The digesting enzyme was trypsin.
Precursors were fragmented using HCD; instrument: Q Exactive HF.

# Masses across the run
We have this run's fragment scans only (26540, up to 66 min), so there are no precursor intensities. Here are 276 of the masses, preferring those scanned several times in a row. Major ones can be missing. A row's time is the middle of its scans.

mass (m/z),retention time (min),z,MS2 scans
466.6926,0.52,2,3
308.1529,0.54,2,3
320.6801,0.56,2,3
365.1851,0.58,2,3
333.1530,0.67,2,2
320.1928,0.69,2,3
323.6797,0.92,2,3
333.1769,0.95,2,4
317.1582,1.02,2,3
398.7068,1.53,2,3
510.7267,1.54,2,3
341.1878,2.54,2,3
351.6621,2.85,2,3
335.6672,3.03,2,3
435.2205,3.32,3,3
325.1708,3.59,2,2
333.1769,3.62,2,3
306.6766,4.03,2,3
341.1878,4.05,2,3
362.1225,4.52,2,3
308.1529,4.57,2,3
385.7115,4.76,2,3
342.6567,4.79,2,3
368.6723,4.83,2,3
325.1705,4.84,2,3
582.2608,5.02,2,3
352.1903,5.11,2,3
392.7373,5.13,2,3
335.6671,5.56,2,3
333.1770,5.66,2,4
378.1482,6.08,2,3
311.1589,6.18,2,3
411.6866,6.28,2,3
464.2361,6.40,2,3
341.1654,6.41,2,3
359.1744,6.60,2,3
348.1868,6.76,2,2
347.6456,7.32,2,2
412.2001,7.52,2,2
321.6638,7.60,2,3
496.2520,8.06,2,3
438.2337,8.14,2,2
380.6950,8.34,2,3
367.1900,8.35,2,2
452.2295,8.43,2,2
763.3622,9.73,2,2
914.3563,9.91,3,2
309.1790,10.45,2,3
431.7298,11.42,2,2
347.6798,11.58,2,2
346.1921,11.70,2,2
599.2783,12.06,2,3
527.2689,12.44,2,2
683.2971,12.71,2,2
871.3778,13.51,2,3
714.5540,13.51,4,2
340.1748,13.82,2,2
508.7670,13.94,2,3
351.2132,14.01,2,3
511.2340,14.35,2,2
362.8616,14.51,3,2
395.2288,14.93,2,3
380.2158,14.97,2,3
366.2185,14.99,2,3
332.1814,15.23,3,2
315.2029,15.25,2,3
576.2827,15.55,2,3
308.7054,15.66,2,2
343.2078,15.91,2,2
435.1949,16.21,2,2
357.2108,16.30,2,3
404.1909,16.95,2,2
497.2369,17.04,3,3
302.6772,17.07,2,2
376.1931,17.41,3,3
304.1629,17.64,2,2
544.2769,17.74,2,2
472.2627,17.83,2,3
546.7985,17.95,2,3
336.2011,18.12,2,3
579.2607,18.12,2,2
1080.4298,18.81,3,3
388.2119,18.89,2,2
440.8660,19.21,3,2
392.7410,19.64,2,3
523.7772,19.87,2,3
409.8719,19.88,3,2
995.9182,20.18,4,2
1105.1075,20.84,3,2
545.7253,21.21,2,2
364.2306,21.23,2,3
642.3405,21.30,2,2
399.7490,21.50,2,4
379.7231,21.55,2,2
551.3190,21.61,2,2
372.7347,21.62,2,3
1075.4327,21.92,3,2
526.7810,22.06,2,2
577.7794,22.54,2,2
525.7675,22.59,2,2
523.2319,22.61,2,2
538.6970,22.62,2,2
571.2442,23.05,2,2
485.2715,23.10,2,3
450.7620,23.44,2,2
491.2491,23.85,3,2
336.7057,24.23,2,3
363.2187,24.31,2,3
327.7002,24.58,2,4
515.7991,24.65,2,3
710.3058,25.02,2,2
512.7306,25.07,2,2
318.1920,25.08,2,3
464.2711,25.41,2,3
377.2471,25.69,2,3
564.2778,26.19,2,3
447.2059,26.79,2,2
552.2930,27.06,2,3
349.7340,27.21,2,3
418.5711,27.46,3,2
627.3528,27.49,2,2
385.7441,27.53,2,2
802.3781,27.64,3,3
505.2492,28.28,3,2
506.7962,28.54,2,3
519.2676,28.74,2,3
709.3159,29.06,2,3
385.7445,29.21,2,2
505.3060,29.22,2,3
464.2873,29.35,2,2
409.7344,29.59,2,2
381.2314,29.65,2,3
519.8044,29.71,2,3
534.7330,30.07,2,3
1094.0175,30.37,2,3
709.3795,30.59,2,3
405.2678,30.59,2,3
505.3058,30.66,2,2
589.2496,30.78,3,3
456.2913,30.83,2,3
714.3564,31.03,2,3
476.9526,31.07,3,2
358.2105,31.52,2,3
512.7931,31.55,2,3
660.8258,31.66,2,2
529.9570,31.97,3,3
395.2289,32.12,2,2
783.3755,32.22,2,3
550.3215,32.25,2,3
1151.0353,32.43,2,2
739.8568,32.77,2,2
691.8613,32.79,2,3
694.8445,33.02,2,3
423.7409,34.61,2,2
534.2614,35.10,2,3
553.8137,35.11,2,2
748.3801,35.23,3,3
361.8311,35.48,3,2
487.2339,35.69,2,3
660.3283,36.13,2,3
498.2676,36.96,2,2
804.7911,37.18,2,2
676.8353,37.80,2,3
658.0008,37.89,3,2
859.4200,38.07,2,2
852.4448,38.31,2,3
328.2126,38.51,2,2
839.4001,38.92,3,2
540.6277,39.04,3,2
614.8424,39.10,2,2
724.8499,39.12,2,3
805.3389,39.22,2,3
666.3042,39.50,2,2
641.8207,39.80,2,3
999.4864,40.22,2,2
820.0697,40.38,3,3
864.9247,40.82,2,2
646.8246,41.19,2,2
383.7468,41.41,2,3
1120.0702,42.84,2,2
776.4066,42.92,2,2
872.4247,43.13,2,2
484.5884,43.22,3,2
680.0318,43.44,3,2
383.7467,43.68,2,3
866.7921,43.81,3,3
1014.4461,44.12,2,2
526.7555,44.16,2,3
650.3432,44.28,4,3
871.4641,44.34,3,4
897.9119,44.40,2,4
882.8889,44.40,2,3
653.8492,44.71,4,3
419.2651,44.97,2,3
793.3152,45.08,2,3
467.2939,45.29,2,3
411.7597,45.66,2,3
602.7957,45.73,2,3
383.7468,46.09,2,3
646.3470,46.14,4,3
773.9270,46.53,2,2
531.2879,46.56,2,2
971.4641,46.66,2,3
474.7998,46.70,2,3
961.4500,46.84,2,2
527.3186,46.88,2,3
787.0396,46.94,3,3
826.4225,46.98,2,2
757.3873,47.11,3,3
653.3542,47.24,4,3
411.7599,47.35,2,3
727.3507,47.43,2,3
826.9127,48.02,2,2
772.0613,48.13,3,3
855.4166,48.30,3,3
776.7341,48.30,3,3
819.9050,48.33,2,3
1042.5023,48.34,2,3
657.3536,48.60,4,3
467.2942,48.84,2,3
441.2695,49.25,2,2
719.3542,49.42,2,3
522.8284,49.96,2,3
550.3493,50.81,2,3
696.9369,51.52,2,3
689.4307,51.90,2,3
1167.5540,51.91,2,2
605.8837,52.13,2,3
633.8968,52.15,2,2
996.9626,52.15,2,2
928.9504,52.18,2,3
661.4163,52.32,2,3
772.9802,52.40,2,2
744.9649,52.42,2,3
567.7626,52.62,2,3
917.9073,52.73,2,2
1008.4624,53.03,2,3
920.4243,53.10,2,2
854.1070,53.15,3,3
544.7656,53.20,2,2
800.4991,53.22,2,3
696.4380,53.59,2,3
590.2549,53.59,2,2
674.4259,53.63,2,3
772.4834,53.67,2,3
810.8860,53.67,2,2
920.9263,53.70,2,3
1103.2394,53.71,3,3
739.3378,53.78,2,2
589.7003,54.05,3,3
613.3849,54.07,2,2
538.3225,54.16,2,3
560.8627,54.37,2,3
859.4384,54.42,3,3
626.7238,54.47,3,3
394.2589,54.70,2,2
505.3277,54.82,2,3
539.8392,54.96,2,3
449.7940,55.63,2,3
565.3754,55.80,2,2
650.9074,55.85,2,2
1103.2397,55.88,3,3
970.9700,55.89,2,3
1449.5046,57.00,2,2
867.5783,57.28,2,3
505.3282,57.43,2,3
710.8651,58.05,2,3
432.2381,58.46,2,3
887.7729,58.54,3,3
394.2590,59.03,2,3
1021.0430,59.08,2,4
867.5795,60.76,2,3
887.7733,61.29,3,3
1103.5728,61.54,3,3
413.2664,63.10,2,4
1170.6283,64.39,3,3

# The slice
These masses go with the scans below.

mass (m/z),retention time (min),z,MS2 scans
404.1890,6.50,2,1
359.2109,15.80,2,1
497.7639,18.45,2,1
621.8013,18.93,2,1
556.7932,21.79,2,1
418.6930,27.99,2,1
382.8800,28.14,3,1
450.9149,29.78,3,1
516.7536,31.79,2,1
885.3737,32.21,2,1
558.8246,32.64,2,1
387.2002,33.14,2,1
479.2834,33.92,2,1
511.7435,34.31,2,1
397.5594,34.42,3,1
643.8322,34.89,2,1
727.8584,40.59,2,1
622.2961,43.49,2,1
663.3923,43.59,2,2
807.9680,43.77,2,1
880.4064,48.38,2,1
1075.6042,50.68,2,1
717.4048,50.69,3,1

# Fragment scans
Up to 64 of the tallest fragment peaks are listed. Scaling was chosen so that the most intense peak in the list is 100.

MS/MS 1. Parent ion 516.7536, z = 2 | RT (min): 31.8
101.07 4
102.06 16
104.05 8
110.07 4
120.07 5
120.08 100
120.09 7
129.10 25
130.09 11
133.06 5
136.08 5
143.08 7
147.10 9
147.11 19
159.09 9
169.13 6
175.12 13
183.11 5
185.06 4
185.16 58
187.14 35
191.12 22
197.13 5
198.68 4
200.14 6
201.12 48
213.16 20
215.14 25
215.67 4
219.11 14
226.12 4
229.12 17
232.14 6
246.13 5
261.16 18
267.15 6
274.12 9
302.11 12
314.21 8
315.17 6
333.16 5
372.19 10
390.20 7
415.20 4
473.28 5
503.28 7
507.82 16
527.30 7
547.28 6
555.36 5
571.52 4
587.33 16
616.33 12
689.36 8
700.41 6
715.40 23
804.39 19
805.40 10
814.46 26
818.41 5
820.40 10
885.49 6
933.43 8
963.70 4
Assigned peaks: 147.11 is y1 | 261.16 is y2 | 390.20 is y3 | 503.28 is y4 | 689.36 is y5 | 804.39 is y6 | 933.43 is y7 | 229.12 is b2 | 129.10 is y1-H2O | 130.09 is y1-NH3 | 372.19 is y3-H2O | 201.12 is a2 | 415.20 is int DWL | 102.06 is imm(E) | 159.09 is imm(W)
Leading candidate: VEDWLENK
Est. probability: 99%

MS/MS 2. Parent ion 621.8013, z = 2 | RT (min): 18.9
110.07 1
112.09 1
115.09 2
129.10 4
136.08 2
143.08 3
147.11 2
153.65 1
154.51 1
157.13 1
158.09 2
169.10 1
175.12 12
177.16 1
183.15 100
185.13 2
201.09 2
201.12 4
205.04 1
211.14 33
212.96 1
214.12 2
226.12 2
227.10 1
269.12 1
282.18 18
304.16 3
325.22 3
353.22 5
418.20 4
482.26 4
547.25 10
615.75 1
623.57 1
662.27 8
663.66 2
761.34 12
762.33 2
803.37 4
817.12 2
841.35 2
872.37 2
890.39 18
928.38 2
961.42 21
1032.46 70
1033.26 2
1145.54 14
Assigned peaks: 175.12 is y1 | 304.16 is y2 | 418.20 is y3 | 547.25 is y4 | 662.27 is y5 | 761.34 is y6 | 890.39 is y7 | 961.42 is y8 | 1032.46 is y9 | 1145.54 is y10 | 211.14 is b2 | 282.18 is b3 | 353.22 is b4 | 482.26 is b5 | 158.09 is y1-NH3 | 872.37 is y7-H2O | 183.15 is a2 | 325.22 is a4 | 115.09 is int AA-CO | 143.08 is int AA | 157.13 is int IA-CO | 185.13 is int IA | 201.09 is int AE | 112.09 is imm(R-NH3)
Leading candidate: PIAAEVDENER
Est. probability: 99%

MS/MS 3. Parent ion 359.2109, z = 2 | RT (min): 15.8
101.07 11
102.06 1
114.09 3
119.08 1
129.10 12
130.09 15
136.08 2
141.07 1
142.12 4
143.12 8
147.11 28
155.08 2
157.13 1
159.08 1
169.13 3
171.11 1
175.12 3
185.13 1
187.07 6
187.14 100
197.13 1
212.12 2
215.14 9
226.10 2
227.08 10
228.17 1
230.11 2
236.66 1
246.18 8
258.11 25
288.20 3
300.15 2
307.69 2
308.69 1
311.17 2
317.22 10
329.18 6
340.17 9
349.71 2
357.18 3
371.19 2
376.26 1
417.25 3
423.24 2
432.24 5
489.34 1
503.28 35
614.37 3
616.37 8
Assigned peaks: 147.11 is y1 | 246.18 is y2 | 317.22 is y3 | 432.24 is y4 | 503.28 is y5 | 616.37 is y6 | 308.69 is y6++ | 215.14 is b2 | 129.10 is y1-H2O | 130.09 is y1-NH3 | 228.17 is y2-H2O | 197.13 is b2-H2O | 187.14 is a2 | 143.12 is int AV-CO | 157.13 is int LA-CO | 159.08 is int AD-CO | 171.11 is int AV | 185.13 is int LA | 187.07 is int AD | 258.11 is int ADA | 300.15 is int LAD | 357.18 is int ADAV | 371.19 is int LADA
Leading candidate: TLADAVK
Est. probability: 99%

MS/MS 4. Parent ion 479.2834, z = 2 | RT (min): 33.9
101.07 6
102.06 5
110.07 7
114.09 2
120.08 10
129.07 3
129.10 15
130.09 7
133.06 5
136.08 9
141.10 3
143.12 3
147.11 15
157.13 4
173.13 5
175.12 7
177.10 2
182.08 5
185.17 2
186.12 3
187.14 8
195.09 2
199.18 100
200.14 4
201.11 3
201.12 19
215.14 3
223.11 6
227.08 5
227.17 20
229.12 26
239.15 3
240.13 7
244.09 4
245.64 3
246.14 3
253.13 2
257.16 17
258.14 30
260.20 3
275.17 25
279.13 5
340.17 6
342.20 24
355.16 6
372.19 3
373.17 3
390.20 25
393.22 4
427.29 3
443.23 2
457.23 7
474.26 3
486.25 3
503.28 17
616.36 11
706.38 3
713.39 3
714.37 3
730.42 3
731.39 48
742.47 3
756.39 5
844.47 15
Assigned peaks: 147.11 is y1 | 275.17 is y2 | 390.20 is y3 | 503.28 is y4 | 616.36 is y5 | 731.39 is y6 | 844.47 is y7 | 227.17 is b2 | 342.20 is b3 | 129.10 is y1-H2O | 130.09 is y1-NH3 | 257.16 is y2-H2O | 258.14 is y2-NH3 | 372.19 is y3-H2O | 373.17 is y3-NH3 | 486.25 is y4-NH3 | 713.39 is y6-H2O | 714.37 is y6-NH3 | 199.18 is a2 | 201.12 is int ID-CO | 229.12 is int ID | 244.09 is int DQ | 457.23 is int DIID | 101.07 is imm(Q)
Leading candidate: IIDIIDQK
Est. probability: 99%

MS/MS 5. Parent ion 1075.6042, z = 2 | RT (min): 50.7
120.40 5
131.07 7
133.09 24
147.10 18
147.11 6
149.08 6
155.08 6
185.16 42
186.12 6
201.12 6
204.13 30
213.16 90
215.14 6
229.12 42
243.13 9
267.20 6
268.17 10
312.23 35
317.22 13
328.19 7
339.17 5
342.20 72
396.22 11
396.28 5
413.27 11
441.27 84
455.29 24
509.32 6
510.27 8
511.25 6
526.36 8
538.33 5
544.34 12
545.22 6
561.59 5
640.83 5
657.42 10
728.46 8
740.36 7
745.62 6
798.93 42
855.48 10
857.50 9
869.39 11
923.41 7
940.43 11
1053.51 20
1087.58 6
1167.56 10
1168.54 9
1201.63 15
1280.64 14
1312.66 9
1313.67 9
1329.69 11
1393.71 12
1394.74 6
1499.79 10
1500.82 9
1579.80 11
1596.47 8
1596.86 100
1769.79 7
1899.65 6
Assigned peaks: 147.11 is y1 | 204.13 is y2 | 317.22 is y3 | 544.34 is y5 | 657.42 is y6 | 728.46 is y7 | 857.50 is y8 | 1087.58 is y10 | 1201.63 is y11 | 1329.69 is y12 | 1499.79 is y14 | 1596.86 is y15 | 798.93 is y15++ | 855.48 is y16++ | 213.16 is b2 | 312.23 is b3 | 441.27 is b4 | 186.12 is y2-H2O | 413.27 is y4-NH3 | 1312.66 is y12-NH3 | 1579.80 is y15-NH3 | 185.16 is a2 | 155.08 is int PG | 201.12 is int VE-CO | 215.14 is int EL-CO | 229.12 is int VE | 243.13 is int EL | 268.17 is int LPG | 342.20 is int IVE | 396.22 is int PGLQ | 510.27 is int PGLQN | 1313.67 is y12-NH3 isotope
Leading candidate: VIVELPGLQNTEEAINLIGK
Est. probability: 99%

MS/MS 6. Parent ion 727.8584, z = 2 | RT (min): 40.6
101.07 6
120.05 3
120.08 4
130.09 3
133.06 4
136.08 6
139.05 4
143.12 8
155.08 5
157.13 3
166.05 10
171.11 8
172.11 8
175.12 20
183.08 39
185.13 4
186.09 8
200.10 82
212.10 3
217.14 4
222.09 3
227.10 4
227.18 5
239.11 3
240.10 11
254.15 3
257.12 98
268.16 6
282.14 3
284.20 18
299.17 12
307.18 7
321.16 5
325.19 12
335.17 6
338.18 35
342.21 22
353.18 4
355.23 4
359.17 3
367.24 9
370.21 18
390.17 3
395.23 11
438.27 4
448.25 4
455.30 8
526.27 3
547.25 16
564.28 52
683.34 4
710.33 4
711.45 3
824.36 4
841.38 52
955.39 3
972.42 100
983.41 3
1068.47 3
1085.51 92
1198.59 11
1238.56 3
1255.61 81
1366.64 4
Assigned peaks: 175.12 is y1 | 338.18 is y2 | 564.28 is y4 | 841.38 is y6 | 972.42 is y7 | 1085.51 is y8 | 1198.59 is y9 | 1255.61 is y10 | 200.10 is b2 | 257.12 is b3 | 370.21 is b4 | 321.16 is y2-NH3 | 547.25 is y4-NH3 | 824.36 is y6-NH3 | 955.39 is y7-NH3 | 1068.47 is y8-NH3 | 1366.64 is y11-NH3 | 683.34 is y11-H2O++ | 183.08 is b2-NH3 | 239.11 is b3-H2O | 240.10 is b3-NH3 | 353.18 is b4-NH3 | 172.11 is a2 | 342.21 is a4 | 143.12 is int GL-CO | 171.11 is int GL | 186.09 is int QG | 227.10 is int PE | 227.18 is int LL | 284.20 is int GLL | 299.17 is int QGL | 359.17 is int LMN | 390.17 is int YPE | 101.07 is imm(Q) | 136.08 is imm(Y)
Leading candidate: AQGLLMNYPEYR
Est. probability: 99%

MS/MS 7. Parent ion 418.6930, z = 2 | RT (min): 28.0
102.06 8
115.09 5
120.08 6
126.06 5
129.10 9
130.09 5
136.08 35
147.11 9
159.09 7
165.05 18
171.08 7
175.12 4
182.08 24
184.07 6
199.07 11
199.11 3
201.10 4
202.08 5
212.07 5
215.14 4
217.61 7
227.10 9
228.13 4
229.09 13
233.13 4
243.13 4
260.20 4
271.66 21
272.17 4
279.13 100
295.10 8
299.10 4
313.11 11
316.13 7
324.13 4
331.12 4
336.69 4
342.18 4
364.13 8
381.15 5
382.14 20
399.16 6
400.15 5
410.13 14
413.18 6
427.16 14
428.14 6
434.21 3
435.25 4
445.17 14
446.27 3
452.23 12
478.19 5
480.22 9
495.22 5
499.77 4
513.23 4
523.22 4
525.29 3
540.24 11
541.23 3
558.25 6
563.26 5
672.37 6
Assigned peaks: 182.08 is y1 | 279.13 is y2 | 331.12 is b3 | 445.17 is b4 | 558.25 is b5 | 199.07 is b2-H2O | 313.11 is b3-H2O | 427.16 is b4-H2O | 428.14 is b4-NH3 | 540.24 is b5-H2O | 541.23 is b5-NH3 | 102.06 is a1 | 184.07 is int SN-H2O | 201.10 is int NN-CO | 202.08 is int SN | 228.13 is int NL | 229.09 is int NN | 316.13 is int SNN | 342.18 is int NNL | 136.08 is imm(Y)
Leading candidate: ESNNLPY
Est. probability: 95%

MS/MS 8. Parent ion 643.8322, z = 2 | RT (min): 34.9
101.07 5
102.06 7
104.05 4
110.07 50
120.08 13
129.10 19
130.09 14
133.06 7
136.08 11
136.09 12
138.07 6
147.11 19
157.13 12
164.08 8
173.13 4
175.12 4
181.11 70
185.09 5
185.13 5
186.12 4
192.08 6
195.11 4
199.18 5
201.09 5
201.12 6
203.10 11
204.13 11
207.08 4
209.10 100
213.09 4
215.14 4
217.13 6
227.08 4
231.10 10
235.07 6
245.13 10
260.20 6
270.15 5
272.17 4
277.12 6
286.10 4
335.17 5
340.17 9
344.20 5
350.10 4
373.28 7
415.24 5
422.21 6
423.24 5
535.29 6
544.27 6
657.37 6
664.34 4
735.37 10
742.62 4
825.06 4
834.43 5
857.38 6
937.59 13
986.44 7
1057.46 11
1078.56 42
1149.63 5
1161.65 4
Assigned peaks: 147.11 is y1 | 204.13 is y2 | 335.17 is y3 | 422.21 is y4 | 535.29 is y5 | 664.34 is y6 | 735.37 is y7 | 834.43 is y8 | 1078.56 is y10 | 209.10 is b2 | 129.10 is y1-H2O | 130.09 is y1-NH3 | 186.12 is y2-H2O | 181.11 is a2 | 173.13 is int LS-CO | 201.09 is int AE | 201.12 is int LS | 217.13 is int PF-CO | 245.13 is int PF | 344.20 is int PFV | 415.24 is int APFV | 544.27 is int PFVAE | 102.06 is imm(E) | 104.05 is imm(M) | 110.07 is imm(H) | 120.08 is imm(F)
Leading candidate: HAPFVAELSMGK
Est. probability: 99%

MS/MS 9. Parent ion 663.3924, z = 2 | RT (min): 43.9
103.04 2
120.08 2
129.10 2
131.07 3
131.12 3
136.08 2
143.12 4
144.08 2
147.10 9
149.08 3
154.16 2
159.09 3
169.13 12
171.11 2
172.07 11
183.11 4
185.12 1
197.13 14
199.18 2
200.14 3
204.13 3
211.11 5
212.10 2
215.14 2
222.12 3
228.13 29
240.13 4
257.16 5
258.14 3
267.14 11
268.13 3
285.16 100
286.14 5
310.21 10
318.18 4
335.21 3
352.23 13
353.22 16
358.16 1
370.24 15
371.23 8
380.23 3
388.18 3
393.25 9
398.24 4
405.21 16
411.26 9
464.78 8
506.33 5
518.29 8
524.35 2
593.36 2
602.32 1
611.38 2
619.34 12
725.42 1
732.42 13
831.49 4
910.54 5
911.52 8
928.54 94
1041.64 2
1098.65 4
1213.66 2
Assigned peaks: 204.13 is y2 | 318.18 is y3 | 405.21 is y4 | 518.29 is y5 | 619.34 is y6 | 732.42 is y7 | 831.49 is y8 | 928.54 is y9 | 464.78 is y9++ | 1098.65 is y11 | 228.13 is b2 | 285.16 is b3 | 398.24 is b4 | 129.10 is y1-H2O | 388.18 is y4-NH3 | 602.32 is y6-NH3 | 910.54 is y9-H2O | 911.52 is y9-NH3 | 211.11 is b2-NH3 | 267.14 is b3-H2O | 268.13 is b3-NH3 | 380.23 is b4-H2O | 200.14 is a2 | 257.16 is a3 | 370.24 is a4 | 143.12 is int GI-CO | 144.08 is int NG-CO | 169.13 is int PV-CO | 171.11 is int GI | 172.07 is int NG | 197.13 is int PV | 215.14 is int LT | 310.21 is int IPV | 411.26 is int PVLT | 524.35 is int PVLTI | 611.38 is int PVLTIS
Leading candidate: INGIPVLTISNGK
Est. probability: 99%

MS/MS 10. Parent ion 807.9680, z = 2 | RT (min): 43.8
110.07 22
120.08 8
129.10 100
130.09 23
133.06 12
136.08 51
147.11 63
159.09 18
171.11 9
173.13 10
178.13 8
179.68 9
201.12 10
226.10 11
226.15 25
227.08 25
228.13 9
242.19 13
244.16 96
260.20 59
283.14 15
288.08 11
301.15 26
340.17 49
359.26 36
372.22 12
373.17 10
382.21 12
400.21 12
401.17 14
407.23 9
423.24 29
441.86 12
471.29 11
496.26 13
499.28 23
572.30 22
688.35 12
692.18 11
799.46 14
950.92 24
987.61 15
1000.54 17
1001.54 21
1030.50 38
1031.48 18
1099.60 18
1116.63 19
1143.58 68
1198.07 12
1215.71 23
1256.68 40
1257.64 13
Assigned peaks: 147.11 is y1 | 260.20 is y2 | 359.26 is y3 | 987.61 is y9 | 1116.63 is y10 | 1215.71 is y11 | 301.15 is b3 | 400.21 is b4 | 499.28 is b5 | 1030.50 is b10 | 1143.58 is b11 | 572.30 is b11++ | 1256.68 is b12 | 129.10 is y1-H2O | 130.09 is y1-NH3 | 242.19 is y2-H2O | 283.14 is b3-H2O | 382.21 is b4-H2O | 372.22 is a4 | 471.29 is a5 | 799.46 is precursor-NH3++
Leading candidate: KGDVVETDSVLIVLK
Est. probability: 99%

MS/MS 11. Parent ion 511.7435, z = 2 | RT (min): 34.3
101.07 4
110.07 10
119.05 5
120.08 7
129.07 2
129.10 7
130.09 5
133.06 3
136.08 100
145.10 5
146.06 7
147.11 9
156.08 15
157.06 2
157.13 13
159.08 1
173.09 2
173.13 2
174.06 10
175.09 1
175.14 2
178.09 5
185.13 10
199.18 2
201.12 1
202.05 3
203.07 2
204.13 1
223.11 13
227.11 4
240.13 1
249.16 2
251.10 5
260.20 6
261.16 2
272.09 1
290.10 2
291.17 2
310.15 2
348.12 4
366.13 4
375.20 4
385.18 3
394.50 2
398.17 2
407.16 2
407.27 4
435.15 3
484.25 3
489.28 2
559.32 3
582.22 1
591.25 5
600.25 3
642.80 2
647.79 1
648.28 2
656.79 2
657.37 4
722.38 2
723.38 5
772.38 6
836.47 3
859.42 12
Assigned peaks: 147.11 is y1 | 260.20 is y2 | 407.27 is y3 | 772.38 is y6 | 859.42 is y7 | 251.10 is b2 | 366.13 is b3 | 129.10 is y1-H2O | 130.09 is y1-NH3 | 348.12 is b3-H2O | 435.15 is b4-H2O | 223.11 is a2 | 203.07 is int SD | 272.09 is int SDS-H2O | 290.10 is int SDS | 398.17 is int SYF | 120.08 is imm(F) | 136.08 is imm(Y)
Leading candidate: YSDSYFLK
Est. probability: 99%
Probably mixed in: ALLYAINGGK (2+, m/z 510.30): 185.13 is b2 | 204.13 is y2 | 261.16 is y3 | 375.20 is y4 | 559.32 is y6 | 722.38 is y7

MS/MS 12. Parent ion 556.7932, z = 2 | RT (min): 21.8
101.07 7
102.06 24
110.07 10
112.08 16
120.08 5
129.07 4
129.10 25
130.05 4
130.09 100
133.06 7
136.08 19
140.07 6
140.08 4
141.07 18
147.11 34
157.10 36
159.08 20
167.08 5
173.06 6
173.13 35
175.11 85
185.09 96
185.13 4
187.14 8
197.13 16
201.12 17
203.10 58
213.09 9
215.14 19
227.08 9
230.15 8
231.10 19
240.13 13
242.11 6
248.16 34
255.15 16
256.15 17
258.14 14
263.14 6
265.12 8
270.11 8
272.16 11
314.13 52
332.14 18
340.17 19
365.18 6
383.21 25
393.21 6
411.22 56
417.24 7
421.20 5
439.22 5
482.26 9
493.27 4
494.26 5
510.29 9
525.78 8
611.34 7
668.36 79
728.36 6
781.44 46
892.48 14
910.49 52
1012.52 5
Assigned peaks: 147.11 is y1 | 248.16 is y2 | 411.22 is y3 | 510.29 is y4 | 611.34 is y5 | 668.36 is y6 | 781.44 is y7 | 910.49 is y8 | 203.10 is b2 | 332.14 is b3 | 129.10 is y1-H2O | 130.09 is y1-NH3 | 230.15 is y2-H2O | 393.21 is y3-H2O | 493.27 is y4-NH3 | 892.48 is y8-H2O | 185.09 is b2-H2O | 314.13 is b3-H2O | 175.11 is a2 | 141.07 is int GT-H2O | 159.08 is int GT | 173.13 is int TV-CO | 201.12 is int TV | 213.09 is int TE-H2O | 231.10 is int TE | 240.13 is int GTV-H2O | 258.14 is int GTV | 263.14 is int VY | 265.12 is int YT | 272.16 is int IGT | 421.20 is int GTVY | 102.06 is imm(E) | 136.08 is imm(Y)
Leading candidate: TTEIGTVYTK
Est. probability: 99%

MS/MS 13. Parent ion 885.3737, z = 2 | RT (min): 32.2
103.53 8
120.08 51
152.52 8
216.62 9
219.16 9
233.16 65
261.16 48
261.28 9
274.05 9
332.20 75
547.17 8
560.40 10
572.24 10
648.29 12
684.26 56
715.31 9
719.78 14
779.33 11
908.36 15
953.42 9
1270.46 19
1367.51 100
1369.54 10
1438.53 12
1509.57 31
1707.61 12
Assigned peaks: 648.29 is y6 | 779.33 is y7 | 908.36 is y8 | 1270.46 is y11 | 1367.51 is y12 | 684.26 is y12++ | 1438.53 is y13 | 719.78 is y13++ | 1509.57 is y14 | 261.16 is b2 | 332.20 is b3 | 233.16 is a2 | 120.08 is imm(F)
Leading candidate: FIAAPSC[Carbamidomethyl]DEMGNMNGR
Est. probability: 90%

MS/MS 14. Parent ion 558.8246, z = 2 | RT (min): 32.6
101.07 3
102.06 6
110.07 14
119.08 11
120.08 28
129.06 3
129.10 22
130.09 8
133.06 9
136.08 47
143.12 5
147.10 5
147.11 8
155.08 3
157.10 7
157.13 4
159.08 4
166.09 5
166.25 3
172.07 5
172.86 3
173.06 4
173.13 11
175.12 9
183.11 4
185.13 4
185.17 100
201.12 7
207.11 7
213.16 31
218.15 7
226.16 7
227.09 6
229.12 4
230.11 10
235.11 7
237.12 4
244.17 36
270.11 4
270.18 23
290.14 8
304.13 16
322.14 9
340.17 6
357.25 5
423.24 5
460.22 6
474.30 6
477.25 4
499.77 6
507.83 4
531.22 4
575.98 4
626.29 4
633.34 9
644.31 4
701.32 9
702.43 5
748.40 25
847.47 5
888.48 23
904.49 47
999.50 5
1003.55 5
Assigned peaks: 147.11 is y1 | 244.17 is y2 | 357.25 is y3 | 748.40 is y7 | 847.47 is y8 | 904.49 is y9 | 1003.55 is y10 | 213.16 is b2 | 270.18 is b3 | 129.10 is y1-H2O | 130.09 is y1-NH3 | 226.16 is y2-H2O | 185.17 is a2 | 157.10 is int VG | 172.07 is int NG | 136.08 is imm(Y)
Leading candidate: IVGVGYNGLPK
Est. probability: 99%

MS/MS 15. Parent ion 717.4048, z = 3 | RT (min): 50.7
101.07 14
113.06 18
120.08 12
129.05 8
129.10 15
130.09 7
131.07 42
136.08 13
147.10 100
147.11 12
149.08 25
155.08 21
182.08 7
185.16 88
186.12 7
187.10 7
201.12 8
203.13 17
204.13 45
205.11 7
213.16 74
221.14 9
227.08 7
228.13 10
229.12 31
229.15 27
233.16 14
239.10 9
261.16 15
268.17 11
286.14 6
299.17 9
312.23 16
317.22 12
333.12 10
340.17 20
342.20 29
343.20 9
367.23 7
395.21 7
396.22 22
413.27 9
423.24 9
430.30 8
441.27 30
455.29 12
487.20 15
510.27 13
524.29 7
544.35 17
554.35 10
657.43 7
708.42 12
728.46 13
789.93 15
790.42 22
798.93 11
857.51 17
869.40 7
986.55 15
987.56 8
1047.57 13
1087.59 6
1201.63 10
The same neutral mass as scan 5, at another charge and at about the same time. The peaks in common include that scan's y3, y5, y6, y7, y8, y10, y11 and y15++.
Assigned peaks: 147.11 is y1 | 204.13 is y2 | 317.22 is y3 | 430.30 is y4 | 544.35 is y5 | 657.43 is y6 | 728.46 is y7 | 857.51 is y8 | 986.55 is y9 | 1087.59 is y10 | 1201.63 is y11 | 798.93 is y15++ | 213.16 is b2 | 312.23 is b3 | 441.27 is b4 | 554.35 is b5 | 708.42 is b7 | 129.10 is y1-H2O | 130.09 is y1-NH3 | 186.12 is y2-H2O | 413.27 is y4-NH3 | 789.93 is y15-H2O++ | 790.42 is y15-NH3++ | 185.16 is a2 | 155.08 is int PG | 201.12 is int VE-CO | 228.13 is int IN | 229.12 is int VE | 268.17 is int LPG | 299.17 is int GLQ | 342.20 is int IVE | 396.22 is int PGLQ | 455.29 is int IVEL | 510.27 is int PGLQN | 101.07 is imm(Q)
Leading candidate: VIVELPGLQNTEEAINLIGK
Est. probability: 99%

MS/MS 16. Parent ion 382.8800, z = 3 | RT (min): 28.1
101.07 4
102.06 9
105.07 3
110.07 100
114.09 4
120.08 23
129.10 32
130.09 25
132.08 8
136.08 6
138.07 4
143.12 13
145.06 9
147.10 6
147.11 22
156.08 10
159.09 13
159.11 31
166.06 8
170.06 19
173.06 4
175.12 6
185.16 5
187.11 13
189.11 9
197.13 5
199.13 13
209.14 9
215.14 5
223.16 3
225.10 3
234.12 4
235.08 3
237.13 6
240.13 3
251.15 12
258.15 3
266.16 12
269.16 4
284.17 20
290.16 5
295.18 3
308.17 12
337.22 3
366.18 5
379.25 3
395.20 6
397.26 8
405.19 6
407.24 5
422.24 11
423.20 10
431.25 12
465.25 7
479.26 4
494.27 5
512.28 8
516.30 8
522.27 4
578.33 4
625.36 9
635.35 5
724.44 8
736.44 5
Assigned peaks: 147.11 is y1 | 284.17 is y2 | 397.26 is y3 | 199.13 is y3++ | 512.28 is y4 | 625.36 is y5 | 724.44 is y6 | 431.25 is y7++ | 516.30 is y9++ | 173.06 is b2 | 423.20 is b4 | 522.27 is b5 | 635.35 is b6 | 129.10 is y1-H2O | 130.09 is y1-NH3 | 266.16 is y2-H2O | 379.25 is y3-H2O | 494.27 is y4-H2O | 422.24 is y7-H2O++ | 405.19 is b4-H2O | 145.06 is a2 | 258.15 is a3 | 395.20 is a4 | 209.14 is int HV-CO | 223.16 is int IH-CO | 237.13 is int HV | 251.15 is int IH | 308.17 is int GIH | 366.18 is int DLH | 407.24 is int GIHV | 465.25 is int HVID | 479.26 is int IDLH | 110.07 is imm(H)
Leading candidate: N[Deamidated]GIHVIDLHK
Est. probability: 99%

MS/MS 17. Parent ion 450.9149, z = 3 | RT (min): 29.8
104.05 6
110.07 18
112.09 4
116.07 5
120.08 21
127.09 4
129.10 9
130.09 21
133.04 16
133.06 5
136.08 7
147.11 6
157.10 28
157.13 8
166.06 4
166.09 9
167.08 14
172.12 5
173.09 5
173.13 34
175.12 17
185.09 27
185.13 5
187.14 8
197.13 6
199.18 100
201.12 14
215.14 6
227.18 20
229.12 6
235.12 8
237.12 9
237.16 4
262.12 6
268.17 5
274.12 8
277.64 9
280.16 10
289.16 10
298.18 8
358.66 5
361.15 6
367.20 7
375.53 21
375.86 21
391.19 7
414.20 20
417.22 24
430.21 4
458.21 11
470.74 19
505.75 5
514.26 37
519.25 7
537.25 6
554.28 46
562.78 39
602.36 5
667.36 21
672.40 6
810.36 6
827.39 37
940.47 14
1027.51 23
Assigned peaks: 175.12 is y1 | 289.16 is y2 | 417.22 is y3 | 554.28 is y4 | 277.64 is y4++ | 667.36 is y5 | 827.39 is y6 | 414.20 is y6++ | 940.47 is y7 | 470.74 is y7++ | 1027.51 is y8 | 514.26 is y8++ | 562.78 is y9++ | 375.53 is y9+++ | 227.18 is b2 | 537.25 is y4-NH3 | 810.36 is y6-NH3 | 199.18 is a2 | 157.10 is int PS-CO | 167.08 is int PS-H2O | 173.13 is int SL-CO | 185.09 is int PS | 201.12 is int SL | 274.12 is int LC[Carbamidomethyl] | 280.16 is int IPS-H2O | 298.18 is int IPS | 361.15 is int SLC[Carbamidomethyl] | 458.21 is int PSLC[Carbamidomethyl] | 110.07 is imm(H) | 112.09 is imm(R-NH3) | 133.04 is imm(C(cam)) | 375.86 is y9+++ isotope
Leading candidate: IIPSLC[Carbamidomethyl]IHQNR
Est. probability: 99%

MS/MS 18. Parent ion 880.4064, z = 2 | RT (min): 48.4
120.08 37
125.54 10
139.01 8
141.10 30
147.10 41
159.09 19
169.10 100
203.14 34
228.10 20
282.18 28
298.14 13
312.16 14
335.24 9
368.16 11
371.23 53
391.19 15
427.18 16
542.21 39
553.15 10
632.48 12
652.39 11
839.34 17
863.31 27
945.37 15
Assigned peaks: no assignments
Leading candidate: no confident match

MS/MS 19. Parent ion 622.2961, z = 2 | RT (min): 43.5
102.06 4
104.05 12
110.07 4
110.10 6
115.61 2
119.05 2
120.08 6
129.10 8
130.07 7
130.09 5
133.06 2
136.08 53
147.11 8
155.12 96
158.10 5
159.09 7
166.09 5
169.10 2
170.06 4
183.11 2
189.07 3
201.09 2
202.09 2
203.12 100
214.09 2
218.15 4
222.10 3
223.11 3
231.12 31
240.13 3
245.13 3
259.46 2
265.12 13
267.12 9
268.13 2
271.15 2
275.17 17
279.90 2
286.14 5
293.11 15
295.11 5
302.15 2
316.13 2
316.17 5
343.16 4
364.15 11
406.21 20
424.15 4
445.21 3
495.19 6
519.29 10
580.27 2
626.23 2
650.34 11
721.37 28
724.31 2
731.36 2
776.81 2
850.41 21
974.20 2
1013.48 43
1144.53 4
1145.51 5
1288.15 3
Assigned peaks: 147.11 is y1 | 218.15 is y2 | 275.17 is y3 | 406.21 is y4 | 519.29 is y5 | 650.34 is y6 | 721.37 is y7 | 850.41 is y8 | 1013.48 is y9 | 1144.53 is y10 | 231.12 is b2 | 129.10 is y1-H2O | 130.09 is y1-NH3 | 203.12 is a2 | 201.09 is int EA | 245.13 is int ML | 265.12 is int YE-CO | 267.12 is int MY-CO | 293.11 is int YE | 295.11 is int MY | 302.15 is int LMG | 316.17 is int AML | 364.15 is int YEA | 424.15 is int MYE | 445.21 is int EAML | 495.19 is int MYEA | 102.06 is imm(E) | 104.05 is imm(M) | 136.08 is imm(Y)
Leading candidate: VMYEAMLMGAK
Est. probability: 99%

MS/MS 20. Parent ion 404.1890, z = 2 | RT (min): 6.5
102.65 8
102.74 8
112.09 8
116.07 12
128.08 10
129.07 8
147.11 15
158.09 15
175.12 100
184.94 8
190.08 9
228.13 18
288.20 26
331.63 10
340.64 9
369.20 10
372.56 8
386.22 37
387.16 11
Assigned peaks: no assignments
Leading candidate: no peptide assigned

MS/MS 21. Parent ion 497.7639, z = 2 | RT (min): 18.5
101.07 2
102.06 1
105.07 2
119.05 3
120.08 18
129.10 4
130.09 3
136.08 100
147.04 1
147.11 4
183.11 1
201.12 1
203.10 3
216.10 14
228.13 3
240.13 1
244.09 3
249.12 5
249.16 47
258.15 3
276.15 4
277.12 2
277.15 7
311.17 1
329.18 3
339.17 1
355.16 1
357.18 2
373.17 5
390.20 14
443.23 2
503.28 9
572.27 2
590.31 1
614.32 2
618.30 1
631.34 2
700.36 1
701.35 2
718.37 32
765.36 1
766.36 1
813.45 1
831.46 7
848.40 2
Assigned peaks: 147.11 is y1 | 276.15 is y2 | 390.20 is y3 | 503.28 is y4 | 631.34 is y5 | 718.37 is y6 | 831.46 is y7 | 277.15 is b2 | 129.10 is y1-H2O | 130.09 is y1-NH3 | 258.15 is y2-H2O | 373.17 is y3-NH3 | 614.32 is y5-NH3 | 700.36 is y6-H2O | 813.45 is y7-H2O | 249.16 is a2 | 183.11 is int LS-H2O | 201.12 is int LS | 216.10 is int SQ | 228.13 is int IN | 244.09 is int NE | 311.17 is int LSQ-H2O | 329.18 is int LSQ | 339.17 is int INE-H2O | 357.18 is int INE | 443.23 is int SQIN | 101.07 is imm(Q) | 102.06 is imm(E) | 136.08 is imm(Y)
Leading candidate: YLSQINEK
Est. probability: 99%

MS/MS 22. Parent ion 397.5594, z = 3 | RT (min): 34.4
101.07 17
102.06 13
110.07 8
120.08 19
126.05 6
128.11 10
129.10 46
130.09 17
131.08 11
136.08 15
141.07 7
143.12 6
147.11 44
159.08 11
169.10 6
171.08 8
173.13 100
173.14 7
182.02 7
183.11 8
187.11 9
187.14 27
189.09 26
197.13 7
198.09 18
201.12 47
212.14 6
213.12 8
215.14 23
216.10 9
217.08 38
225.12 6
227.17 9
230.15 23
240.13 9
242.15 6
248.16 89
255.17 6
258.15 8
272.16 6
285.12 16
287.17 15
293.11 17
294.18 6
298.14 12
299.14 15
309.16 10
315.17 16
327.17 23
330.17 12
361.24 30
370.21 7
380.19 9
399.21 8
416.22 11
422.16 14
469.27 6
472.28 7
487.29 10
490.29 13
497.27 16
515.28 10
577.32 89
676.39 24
Assigned peaks: 147.11 is y1 | 248.16 is y2 | 361.24 is y3 | 490.29 is y4 | 577.32 is y5 | 676.39 is y6 | 201.12 is b2 | 272.16 is b3 | 416.22 is b5 | 515.28 is b6 | 129.10 is y1-H2O | 130.09 is y1-NH3 | 230.15 is y2-H2O | 472.28 is y4-H2O | 183.11 is b2-H2O | 497.27 is b6-H2O | 173.13 is a2 | 487.29 is a6 | 131.08 is int AS-CO | 141.07 is int AS-H2O | 159.08 is int AS | 169.10 is int VS-H2O | 187.11 is int VS | 187.14 is int IT-CO | 189.09 is int SE-CO | 197.13 is int IT-H2O | 198.09 is int ASG-H2O | 215.14 is int IT | 216.10 is int ASG | 217.08 is int SE | 240.13 is int VAS-H2O | 258.15 is int VAS | 315.17 is int VASG | 330.17 is int SEI | 102.06 is imm(E)
Leading candidate: TVASGVVSEITK
Est. probability: 99%

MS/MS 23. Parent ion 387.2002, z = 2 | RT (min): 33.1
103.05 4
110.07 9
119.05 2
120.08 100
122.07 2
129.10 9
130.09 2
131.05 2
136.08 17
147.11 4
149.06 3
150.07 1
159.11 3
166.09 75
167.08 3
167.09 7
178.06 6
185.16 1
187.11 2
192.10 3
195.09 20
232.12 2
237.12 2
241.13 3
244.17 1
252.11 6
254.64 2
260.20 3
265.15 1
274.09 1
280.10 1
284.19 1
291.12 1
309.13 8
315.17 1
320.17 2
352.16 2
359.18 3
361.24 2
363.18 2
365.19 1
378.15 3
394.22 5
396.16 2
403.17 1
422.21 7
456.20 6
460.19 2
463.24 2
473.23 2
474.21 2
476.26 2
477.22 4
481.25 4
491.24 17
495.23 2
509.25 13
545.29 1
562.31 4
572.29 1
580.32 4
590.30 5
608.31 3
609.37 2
Assigned peaks: 166.09 is y1 | 265.15 is y2 | 195.09 is b2 | 252.11 is b3 | 309.13 is b4 | 422.21 is b5 | 509.25 is b6 | 608.31 is b7 | 291.12 is b4-H2O | 491.24 is b6-H2O | 590.30 is b7-H2O | 167.09 is a2 | 394.22 is a5 | 481.25 is a6 | 580.32 is a7 | 159.11 is int SV-CO | 187.11 is int SV | 315.17 is int GGIS | 365.19 is int HGGI | 110.07 is imm(H) | 120.08 is imm(F)
Leading candidate: GHGGISVF
Est. probability: 99%

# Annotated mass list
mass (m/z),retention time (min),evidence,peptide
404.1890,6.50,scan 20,no label
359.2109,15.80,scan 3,TLADAVK
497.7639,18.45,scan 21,YLSQINEK
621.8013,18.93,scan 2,PIAAEVDENER
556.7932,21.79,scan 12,TTEIGTVYTK
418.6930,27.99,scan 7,ESNNLPY
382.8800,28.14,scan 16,N[Deamidated]GIHVIDLHK
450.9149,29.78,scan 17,IIPSLC[Carbamidomethyl]IHQNR
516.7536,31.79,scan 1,VEDWLENK
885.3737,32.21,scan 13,FIAAPSC[Carbamidomethyl]DEMGNMNGR
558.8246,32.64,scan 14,IVGVGYNGLPK
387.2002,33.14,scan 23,GHGGISVF
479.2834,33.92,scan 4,IIDIIDQK
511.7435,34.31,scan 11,YSDSYFLK
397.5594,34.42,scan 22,TVASGVVSEITK
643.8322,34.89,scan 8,HAPFVAELSMGK
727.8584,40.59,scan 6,AQGLLMNYPEYR
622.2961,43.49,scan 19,VMYEAMLMGAK
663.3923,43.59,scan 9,INGIPVLTISNGK
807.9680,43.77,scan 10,KGDVVETDSVLIVLK
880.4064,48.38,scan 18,no label
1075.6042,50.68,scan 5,VIVELPGLQNTEEAINLIGK
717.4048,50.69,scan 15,VIVELPGLQNTEEAINLIGK